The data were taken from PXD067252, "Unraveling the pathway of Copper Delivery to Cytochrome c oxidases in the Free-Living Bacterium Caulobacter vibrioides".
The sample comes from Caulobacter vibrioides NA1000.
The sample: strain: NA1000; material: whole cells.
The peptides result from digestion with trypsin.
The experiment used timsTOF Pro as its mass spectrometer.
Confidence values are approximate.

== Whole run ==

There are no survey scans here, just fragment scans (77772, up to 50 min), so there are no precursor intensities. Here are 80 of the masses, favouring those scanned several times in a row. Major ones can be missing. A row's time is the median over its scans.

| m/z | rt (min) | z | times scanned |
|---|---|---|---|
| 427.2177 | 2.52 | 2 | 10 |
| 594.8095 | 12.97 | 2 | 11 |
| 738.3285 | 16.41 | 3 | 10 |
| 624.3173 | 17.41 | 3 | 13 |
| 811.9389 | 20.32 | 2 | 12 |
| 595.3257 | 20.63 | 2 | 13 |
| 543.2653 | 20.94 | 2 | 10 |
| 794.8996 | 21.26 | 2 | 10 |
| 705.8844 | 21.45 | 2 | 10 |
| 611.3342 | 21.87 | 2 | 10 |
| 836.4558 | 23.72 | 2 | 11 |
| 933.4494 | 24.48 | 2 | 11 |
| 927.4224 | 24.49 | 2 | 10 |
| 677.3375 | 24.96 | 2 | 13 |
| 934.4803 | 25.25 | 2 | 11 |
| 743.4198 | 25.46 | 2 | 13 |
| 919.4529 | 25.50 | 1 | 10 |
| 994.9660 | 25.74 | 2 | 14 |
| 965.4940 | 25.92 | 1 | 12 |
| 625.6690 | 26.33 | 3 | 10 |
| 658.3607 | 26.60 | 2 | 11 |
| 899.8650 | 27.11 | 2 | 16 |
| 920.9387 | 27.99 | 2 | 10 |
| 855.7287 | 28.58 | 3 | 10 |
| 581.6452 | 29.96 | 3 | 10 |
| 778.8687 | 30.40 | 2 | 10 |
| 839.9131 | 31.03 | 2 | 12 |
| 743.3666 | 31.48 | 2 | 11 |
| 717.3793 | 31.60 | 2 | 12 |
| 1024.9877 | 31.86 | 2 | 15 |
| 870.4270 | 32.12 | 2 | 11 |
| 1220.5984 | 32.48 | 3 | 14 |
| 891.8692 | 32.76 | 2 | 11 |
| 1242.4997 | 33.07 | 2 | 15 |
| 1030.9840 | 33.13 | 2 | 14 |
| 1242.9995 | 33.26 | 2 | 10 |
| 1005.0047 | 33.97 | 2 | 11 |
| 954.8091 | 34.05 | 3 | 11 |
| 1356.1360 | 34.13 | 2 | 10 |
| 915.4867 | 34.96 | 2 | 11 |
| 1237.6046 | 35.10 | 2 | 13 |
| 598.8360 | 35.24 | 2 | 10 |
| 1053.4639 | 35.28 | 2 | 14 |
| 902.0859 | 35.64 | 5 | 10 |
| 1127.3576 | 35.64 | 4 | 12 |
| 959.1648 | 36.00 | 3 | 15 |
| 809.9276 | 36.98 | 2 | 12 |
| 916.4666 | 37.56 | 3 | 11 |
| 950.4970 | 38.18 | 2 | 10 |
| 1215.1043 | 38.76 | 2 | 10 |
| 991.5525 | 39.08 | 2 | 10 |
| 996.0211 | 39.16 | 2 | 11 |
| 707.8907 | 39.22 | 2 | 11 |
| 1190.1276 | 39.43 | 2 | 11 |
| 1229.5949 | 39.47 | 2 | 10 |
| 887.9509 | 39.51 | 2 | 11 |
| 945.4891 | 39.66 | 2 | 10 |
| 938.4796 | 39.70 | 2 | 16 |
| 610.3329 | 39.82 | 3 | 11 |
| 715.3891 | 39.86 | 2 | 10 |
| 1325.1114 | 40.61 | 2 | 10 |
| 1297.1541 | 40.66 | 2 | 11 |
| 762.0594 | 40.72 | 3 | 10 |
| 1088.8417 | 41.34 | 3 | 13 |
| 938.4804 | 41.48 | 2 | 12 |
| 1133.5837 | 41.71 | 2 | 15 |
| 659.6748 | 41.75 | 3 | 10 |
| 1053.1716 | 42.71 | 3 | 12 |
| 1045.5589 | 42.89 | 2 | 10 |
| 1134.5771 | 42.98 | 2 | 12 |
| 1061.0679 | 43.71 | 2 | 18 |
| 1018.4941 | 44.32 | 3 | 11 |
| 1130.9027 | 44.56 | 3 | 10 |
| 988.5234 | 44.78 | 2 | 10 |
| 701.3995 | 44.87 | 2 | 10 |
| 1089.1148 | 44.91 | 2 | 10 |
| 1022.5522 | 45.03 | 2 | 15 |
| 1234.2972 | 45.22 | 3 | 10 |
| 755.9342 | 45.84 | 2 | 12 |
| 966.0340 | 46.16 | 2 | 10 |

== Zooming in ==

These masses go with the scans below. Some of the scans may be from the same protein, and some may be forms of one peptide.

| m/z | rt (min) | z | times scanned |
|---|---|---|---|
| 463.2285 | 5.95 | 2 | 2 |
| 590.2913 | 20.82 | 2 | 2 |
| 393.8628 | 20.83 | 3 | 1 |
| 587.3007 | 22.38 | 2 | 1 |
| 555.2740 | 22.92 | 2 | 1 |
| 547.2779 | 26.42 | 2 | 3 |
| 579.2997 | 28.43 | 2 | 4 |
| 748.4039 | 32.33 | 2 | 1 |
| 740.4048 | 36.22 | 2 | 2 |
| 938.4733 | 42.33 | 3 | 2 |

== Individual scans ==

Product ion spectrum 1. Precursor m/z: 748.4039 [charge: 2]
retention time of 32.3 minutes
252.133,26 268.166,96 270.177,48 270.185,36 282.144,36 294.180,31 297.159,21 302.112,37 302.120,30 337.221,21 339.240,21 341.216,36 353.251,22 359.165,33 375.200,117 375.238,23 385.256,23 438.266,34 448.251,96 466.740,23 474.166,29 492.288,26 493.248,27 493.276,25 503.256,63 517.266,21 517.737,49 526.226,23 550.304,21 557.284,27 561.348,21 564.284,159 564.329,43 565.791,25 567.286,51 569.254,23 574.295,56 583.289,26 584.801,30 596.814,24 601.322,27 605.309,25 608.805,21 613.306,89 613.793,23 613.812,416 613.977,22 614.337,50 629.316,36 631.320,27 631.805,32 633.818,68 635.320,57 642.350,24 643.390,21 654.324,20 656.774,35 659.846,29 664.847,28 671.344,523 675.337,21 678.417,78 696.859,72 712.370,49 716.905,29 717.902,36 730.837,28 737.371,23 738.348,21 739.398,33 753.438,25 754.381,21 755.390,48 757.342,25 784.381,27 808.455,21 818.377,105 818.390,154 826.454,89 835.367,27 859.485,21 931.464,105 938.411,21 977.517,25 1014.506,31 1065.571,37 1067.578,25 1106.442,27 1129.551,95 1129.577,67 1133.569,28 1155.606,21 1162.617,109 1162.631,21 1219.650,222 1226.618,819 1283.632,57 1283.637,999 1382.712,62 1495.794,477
Annotated peaks: 252.133 (int GPP) | 375.200 (y(3)) | 503.256 (y(4)) | 574.295 (y(5)) | 613.812 (y(11)^2+) | 654.324 (y(6)-17) | 671.344 (y(6)) | 678.417 (b(7)) | 739.398 (parent-18^2+) | 754.381 (y(7)-64) | 818.377 (y(7)) | 931.464 (y(8)) | 1014.506 (y(9)-18) | 1065.571 (y(10)-64) | 1129.577 (y(10)) | 1162.617 (y(11)-64) | 1226.618 (y(11)) | 1283.637 (y(12)) | 1382.712 (y(13)) | 1495.794 (parent)
Putative peptide: LVGPPTLM[+15.9949]PAQAER, 0.99
Source protein: Aspartate carbamoyltransferase catalytic subunit (pyrB, Q9A5K4)

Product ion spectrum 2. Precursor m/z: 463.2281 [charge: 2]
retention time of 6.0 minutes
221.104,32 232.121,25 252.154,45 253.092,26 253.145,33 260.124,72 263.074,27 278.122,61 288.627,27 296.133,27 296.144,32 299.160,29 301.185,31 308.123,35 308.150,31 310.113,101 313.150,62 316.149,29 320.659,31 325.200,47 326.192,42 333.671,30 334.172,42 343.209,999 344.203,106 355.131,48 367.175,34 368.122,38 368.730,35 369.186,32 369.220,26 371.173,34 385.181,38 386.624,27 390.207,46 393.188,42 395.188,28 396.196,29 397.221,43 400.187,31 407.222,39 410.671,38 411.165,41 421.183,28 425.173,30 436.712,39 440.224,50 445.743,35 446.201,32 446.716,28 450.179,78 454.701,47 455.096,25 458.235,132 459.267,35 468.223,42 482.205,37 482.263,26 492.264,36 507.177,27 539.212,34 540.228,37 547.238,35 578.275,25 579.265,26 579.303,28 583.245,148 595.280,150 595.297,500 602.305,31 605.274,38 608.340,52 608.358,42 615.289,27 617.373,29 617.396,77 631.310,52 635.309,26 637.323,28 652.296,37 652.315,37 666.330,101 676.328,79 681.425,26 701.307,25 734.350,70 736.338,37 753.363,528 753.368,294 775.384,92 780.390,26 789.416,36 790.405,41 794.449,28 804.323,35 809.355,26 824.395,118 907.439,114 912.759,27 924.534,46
Annotated peaks: 253.092 (int HD) | 260.124 (b(3)) | 278.122 (int SAH-18) | 296.133 (int SAH) | 313.150 (b(4)-18) | 325.200 (y(3)-18) | 333.671 (y(6)^2+) | 343.209 (y(3)) | 367.175 (int ASAH) | 411.165 (int SAHD) | 421.183 (int AHDP) | 440.224 (y(4)-18) | 458.235 (y(4)) | 468.223 (b(5)) | 578.275 (y(5)-17) | 583.245 (b(6)) | 595.297 (y(5)) | 666.330 (y(6)) | 736.338 (y(7)-17) | 753.363 (y(7)) | 824.395 (y(8))
Putative peptide: TASAHDPAR, 0.99
Source protein: Aspartate carbamoyltransferase catalytic subunit (pyrB, Q9A5K4)

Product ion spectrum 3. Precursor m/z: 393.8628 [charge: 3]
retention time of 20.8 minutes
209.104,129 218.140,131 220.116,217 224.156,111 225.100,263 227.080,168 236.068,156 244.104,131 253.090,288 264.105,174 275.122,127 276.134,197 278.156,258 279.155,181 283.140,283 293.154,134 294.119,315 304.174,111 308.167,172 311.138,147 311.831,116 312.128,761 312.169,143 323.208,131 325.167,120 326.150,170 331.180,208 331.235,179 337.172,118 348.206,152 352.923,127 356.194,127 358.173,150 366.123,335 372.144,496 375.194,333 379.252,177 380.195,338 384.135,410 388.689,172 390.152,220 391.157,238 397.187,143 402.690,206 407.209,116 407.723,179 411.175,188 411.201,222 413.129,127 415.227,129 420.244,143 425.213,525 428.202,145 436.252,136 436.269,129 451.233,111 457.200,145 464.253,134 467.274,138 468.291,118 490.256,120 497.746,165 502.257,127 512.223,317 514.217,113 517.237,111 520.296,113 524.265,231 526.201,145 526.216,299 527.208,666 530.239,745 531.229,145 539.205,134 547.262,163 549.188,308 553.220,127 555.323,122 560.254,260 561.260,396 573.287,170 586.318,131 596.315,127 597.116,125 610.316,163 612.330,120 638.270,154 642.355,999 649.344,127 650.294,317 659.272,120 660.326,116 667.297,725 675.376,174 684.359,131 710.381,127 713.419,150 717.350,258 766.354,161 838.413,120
Annotated peaks: 244.104 (b(2)) | 278.156 (y(2)) | 325.167 (b(3)-18) | 512.223 (y(4)-18) | 517.237 (b(9)^2+) | 530.239 (y(4)) | 667.297 (y(5)) | 766.354 (y(6))
Putative peptide: WGVAVHHDMK, 0.90
Source protein: Aspartate carbamoyltransferase catalytic subunit (pyrB, Q9A5K4)

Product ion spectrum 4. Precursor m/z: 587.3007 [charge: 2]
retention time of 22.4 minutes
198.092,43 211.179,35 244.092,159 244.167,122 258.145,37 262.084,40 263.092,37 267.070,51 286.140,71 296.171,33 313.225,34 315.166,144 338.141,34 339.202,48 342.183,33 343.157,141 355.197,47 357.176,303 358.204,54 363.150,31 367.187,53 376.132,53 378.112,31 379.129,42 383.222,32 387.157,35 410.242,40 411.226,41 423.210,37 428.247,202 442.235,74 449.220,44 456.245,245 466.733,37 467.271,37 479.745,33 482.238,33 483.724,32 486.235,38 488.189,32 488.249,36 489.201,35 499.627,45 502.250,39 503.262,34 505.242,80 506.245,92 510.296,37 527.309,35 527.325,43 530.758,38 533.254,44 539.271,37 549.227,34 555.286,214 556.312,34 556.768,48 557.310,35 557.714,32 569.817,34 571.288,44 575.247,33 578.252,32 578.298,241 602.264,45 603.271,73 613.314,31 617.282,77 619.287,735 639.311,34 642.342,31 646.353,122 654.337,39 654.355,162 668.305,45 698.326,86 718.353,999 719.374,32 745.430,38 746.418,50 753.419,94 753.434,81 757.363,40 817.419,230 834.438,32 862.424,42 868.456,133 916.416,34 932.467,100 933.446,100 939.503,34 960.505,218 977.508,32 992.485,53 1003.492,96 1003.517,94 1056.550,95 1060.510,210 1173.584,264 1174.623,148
Annotated peaks: 244.092 (int GAD) | 244.167 (y(2)) | 262.084 (int NM[+15.9949]) | 286.140 (int ADV) | 357.176 (b(4)) | 358.204 (y(3)) | 376.132 (int NM[+15.9949]N) | 456.245 (b(5)) | 466.733 (y(8)^2+) | 502.250 (y(9)^2+) | 505.242 (y(4)) | 530.758 (y(10)^2+) | 555.286 (y(5)-64) | 578.298 (parent-18^2+) | 602.264 (y(5)-17) | 619.287 (y(5)) | 654.355 (y(6)-64) | 718.353 (y(6)) | 817.419 (y(7)) | 868.456 (y(8)-64) | 932.467 (y(8)) | 1003.492 (y(9)) | 1060.510 (y(10))
Putative peptide: LGADVVNM[+15.9949]NPK, 0.99
Source protein: Aspartate carbamoyltransferase catalytic subunit (pyrB, Q9A5K4)

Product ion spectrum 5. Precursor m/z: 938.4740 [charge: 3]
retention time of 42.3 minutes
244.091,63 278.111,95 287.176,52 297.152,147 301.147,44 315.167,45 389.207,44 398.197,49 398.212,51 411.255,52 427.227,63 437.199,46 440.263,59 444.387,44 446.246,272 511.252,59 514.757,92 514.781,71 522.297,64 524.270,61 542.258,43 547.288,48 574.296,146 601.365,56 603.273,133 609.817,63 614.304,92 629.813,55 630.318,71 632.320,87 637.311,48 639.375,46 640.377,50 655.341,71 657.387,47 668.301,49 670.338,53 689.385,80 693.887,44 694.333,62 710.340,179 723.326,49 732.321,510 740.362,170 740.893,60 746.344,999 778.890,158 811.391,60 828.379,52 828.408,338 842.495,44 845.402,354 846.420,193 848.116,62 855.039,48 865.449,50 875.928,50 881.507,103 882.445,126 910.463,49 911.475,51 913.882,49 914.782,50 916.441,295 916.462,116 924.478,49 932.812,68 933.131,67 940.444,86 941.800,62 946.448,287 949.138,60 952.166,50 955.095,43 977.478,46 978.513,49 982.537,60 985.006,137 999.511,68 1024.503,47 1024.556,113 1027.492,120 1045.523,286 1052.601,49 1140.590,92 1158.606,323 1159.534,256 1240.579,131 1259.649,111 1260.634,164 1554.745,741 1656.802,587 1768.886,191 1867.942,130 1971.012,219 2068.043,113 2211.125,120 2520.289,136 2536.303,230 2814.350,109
Annotated peaks: none
Putative peptide: unidentified

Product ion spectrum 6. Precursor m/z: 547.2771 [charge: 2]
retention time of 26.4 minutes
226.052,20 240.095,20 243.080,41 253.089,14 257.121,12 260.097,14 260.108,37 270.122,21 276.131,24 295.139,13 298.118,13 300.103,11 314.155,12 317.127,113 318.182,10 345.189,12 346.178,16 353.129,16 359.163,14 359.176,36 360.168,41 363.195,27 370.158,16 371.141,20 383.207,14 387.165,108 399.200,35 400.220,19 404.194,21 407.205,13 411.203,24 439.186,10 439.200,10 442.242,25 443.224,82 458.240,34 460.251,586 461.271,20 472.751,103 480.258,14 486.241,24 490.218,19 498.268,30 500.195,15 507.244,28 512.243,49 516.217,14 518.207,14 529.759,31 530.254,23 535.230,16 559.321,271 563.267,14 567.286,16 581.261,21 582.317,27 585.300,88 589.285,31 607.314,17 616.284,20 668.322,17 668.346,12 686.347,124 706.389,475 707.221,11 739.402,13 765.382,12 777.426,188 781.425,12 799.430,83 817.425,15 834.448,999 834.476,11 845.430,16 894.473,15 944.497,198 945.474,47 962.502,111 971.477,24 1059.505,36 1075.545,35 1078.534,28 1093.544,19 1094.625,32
Annotated peaks: 243.080 (b(2)-17) | 260.108 (b(2)) | 300.103 (b(3)-17) | 317.127 (b(3)) | 318.182 (int AFV) | 345.189 (y(3)-18) | 363.195 (y(3)) | 370.158 (b(4)-18) | 371.141 (b(4)-17) | 404.194 (int QGAF) | 442.242 (y(4)-18) | 443.224 (y(4)-17) | 460.251 (y(4)) | 472.751 (y(9)-18^2+) | 518.207 (b(5)-17) | 535.230 (b(5)) | 559.321 (y(5)) | 616.284 (b(6)-18) | 706.389 (y(6)) | 777.426 (y(7)) | 817.425 (y(8)-17) | 834.448 (y(8)) | 944.497 (y(9)-18) | 945.474 (y(9)-17) | 962.502 (y(9)) | 1093.544 (parent)
Putative peptide: MQGAFVPSTR, 0.99
Source protein: Aspartate carbamoyltransferase catalytic subunit (pyrB, Q9A5K4)

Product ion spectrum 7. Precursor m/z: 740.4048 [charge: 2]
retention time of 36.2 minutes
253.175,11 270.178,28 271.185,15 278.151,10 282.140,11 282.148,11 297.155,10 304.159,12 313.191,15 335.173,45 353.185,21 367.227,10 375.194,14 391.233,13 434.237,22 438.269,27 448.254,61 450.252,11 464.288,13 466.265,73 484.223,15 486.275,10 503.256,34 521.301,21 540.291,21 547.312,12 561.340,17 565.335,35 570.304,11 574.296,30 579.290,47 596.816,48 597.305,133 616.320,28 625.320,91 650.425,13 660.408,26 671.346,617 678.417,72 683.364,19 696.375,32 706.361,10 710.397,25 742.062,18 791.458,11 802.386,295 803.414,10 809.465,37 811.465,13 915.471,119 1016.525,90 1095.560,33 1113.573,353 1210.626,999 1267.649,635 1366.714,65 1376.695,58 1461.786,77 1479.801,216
Compared with scan 1, the neutral mass is about 16.00 Da lighter. Recurring here: that scan's b(7), y(3), y(4), y(5) and y(6). Shifted by that mass: scan 1's y(7) to 802.386, y(8) to 915.471, y(10) to 1113.573, y(11) to 1210.626, y(12) to 1267.649.
Annotated peaks: 270.178 (b(3)) | 297.155 (int PAQ) | 304.159 (y(2)) | 367.227 (b(4)) | 375.194 (y(3)) | 464.288 (b(5)) | 503.256 (y(4)) | 565.335 (b(6)) | 574.296 (y(5)) | 596.816 (y(11)-18^2+) | 597.305 (y(11)-17^2+) | 625.320 (y(12)-18^2+) | 650.425 (a(7)) | 660.408 (b(7)-18) | 671.346 (y(6)) | 678.417 (b(7)) | 791.458 (b(8)-18) | 802.386 (y(7)) | 809.465 (b(8)) | 915.471 (y(8)) | 1016.525 (y(9)) | 1095.560 (y(10)-18) | 1113.573 (y(10)) | 1210.626 (y(11)) | 1267.649 (y(12)) | 1366.714 (y(13)) | 1479.801 (parent)
Putative peptide: LVGPPTLMPAQAER, 0.99
Source protein: Aspartate carbamoyltransferase catalytic subunit (pyrB, Q9A5K4)

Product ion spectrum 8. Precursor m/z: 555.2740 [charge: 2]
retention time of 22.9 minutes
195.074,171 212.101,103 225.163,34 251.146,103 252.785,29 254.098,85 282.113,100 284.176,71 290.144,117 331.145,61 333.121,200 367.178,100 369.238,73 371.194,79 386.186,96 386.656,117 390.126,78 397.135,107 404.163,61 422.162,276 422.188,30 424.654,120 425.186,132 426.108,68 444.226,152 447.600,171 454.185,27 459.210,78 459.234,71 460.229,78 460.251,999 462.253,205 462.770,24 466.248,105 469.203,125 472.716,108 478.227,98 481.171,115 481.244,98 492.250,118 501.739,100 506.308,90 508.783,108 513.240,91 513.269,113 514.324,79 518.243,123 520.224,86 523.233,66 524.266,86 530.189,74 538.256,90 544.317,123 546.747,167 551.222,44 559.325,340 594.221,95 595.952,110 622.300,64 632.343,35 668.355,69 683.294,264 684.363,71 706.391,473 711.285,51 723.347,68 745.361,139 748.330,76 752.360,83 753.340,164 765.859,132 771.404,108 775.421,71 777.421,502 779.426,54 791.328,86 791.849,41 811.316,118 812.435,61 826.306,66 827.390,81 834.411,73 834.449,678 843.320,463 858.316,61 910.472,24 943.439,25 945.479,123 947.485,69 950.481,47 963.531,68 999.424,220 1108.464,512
Against scan 6, the neutral mass is about 15.99 Da heavier. Recurring here: scan 6's y(4), y(5), y(6), y(7) and y(8). Shifted by that mass: that scan's b(3) to 333.121, b(5) to 551.222.
Annotated peaks: 333.121 (b(3)) | 404.163 (b(4)) | 460.251 (y(4)) | 523.233 (a(5)) | 551.222 (b(5)) | 559.325 (y(5)) | 706.391 (y(6)) | 777.421 (y(7)) | 834.449 (y(8)) | 945.479 (y(9)-17)
Putative peptide: M[+15.9949]QGAFVPSTR, 0.99
Source protein: Aspartate carbamoyltransferase catalytic subunit (pyrB, Q9A5K4)

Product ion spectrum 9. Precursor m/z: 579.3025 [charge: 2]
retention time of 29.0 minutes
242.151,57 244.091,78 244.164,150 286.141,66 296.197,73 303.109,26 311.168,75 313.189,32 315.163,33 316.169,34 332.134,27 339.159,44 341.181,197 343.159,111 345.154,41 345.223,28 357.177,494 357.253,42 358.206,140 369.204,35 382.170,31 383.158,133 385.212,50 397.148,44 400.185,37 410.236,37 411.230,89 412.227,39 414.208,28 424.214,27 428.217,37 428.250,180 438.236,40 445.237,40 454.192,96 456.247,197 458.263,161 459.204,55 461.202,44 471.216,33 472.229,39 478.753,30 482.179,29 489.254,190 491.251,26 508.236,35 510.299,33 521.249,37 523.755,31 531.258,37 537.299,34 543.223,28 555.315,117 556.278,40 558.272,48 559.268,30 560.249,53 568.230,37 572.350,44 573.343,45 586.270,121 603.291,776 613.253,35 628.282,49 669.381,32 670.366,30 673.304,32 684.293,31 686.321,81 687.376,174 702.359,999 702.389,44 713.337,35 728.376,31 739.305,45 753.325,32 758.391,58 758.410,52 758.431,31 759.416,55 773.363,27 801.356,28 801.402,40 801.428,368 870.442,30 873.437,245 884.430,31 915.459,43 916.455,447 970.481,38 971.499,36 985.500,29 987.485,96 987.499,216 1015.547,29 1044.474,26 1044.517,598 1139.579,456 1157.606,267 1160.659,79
Against scan 4, this peptide measures about 16.00 Da lighter. The peaks in common include that scan's b(4), b(5), y(2) and y(3). Shifted by that mass: scan 4's y(4) to 489.254, y(5) to 603.291, y(6) to 702.359, y(7) to 801.428, y(8) to 916.455.
Annotated peaks: 242.151 (b(3)) | 244.091 (int GAD) | 244.164 (y(2)) | 286.141 (int ADV) | 313.189 (int VVN) | 341.181 (y(3)-17) | 343.159 (int GADV) | 357.177 (b(4)) | 358.206 (y(3)) | 385.212 (int ADVV) | 428.217 (int DVVN) | 428.250 (a(5)) | 438.236 (b(5)-18) | 456.247 (b(5)) | 459.204 (int VNMN) | 472.229 (y(4)-17) | 489.254 (y(4)) | 537.299 (b(6)-18) | 555.315 (b(6)) | 586.270 (y(5)-17) | 603.291 (y(5)) | 702.359 (y(6)) | 801.428 (y(7)) | 916.455 (y(8)) | 970.481 (y(9)-17) | 987.499 (y(9)) | 1044.517 (y(10)) | 1157.606 (parent)
Putative peptide: LGADVVNMNPK, 0.99
Source protein: Aspartate carbamoyltransferase catalytic subunit (pyrB, Q9A5K4)
Further peaks fit a co-eluting peptide: QGVDADINGLR, charge 2, m/z 579.30; its peaks: 345.223 (y(3)) | 400.185 (b(4)) | 572.350 (y(5)) | 687.376 (y(6))

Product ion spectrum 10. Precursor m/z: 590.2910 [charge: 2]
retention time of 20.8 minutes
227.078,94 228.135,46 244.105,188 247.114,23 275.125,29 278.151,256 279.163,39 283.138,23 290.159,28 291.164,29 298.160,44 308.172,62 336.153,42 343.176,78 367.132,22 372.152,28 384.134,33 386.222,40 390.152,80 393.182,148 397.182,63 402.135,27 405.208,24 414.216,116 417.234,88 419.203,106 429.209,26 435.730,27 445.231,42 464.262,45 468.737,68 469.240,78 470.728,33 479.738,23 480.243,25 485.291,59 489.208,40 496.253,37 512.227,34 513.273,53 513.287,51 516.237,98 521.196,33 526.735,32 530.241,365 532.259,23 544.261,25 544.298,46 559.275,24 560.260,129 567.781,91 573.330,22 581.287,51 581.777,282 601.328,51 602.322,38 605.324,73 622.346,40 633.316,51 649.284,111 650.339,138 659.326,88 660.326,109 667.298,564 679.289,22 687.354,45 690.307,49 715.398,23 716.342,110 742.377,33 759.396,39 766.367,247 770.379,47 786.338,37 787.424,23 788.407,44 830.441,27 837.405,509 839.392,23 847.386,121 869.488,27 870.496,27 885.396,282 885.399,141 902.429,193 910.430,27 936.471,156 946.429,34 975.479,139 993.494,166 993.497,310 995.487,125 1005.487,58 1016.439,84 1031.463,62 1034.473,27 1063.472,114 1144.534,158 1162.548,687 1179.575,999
The same neutral mass as scan 3, in a different charge state and at about the same time. Shared peaks include that scan's b(2), y(2), y(4), y(5) and y(6).
Annotated peaks: 228.135 (int GVA) | 244.105 (b(2)) | 278.151 (y(2)) | 308.172 (int AVH) | 343.176 (b(3)) | 384.134 (int HDM) | 386.222 (a(4)) | 390.152 (int HHD) | 393.182 (y(3)) | 414.216 (b(4)) | 419.203 (y(7)^2+) | 445.231 (int AVHH) | 468.737 (y(8)^2+) | 469.240 (y(8)^2+ isotope) | 512.227 (y(4)-18) | 513.287 (b(5)) | 521.196 (int HHDM) | 530.241 (y(4)) | 581.287 (parent-18^2+) | 581.777 (parent-17^2+) | 622.346 (a(6)) | 649.284 (y(5)-18) | 650.339 (b(6)) | 667.298 (y(5)) | 766.367 (y(6)) | 837.405 (y(7)) | 902.429 (b(8)) | 936.471 (y(8)) | 975.479 (y(9)-18) | 993.494 (y(9)) | 1179.575 (parent)
Putative peptide: WGVAVHHDMK, 0.99
Source protein: Aspartate carbamoyltransferase catalytic subunit (pyrB, Q9A5K4)

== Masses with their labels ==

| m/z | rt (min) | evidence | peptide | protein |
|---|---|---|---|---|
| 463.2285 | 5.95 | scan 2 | TASAHDPAR | pyrB |
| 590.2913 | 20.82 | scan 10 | WGVAVHHDMK | pyrB |
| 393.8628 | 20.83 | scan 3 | WGVAVHHDMK | pyrB |
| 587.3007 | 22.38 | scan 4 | LGADVVNM[+15.9949]NPK | pyrB |
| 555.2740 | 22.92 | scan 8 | M[+15.9949]QGAFVPSTR | pyrB |
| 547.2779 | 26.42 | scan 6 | MQGAFVPSTR | pyrB |
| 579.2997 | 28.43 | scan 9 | LGADVVNMNPK | pyrB |
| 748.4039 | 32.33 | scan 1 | LVGPPTLM[+15.9949]PAQAER | pyrB |
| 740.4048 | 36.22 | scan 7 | LVGPPTLMPAQAER | pyrB |
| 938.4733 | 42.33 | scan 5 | no label | - |

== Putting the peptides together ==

- Scans 1, 2, 3, 4, 6, 7, 8, 9 and 10: 5 peptides of Aspartate carbamoyltransferase catalytic subunit (pyrB, Q9A5K4). These scans cover residues 2-10, 90-100, 207-230 and 249-258 of its 332 residues.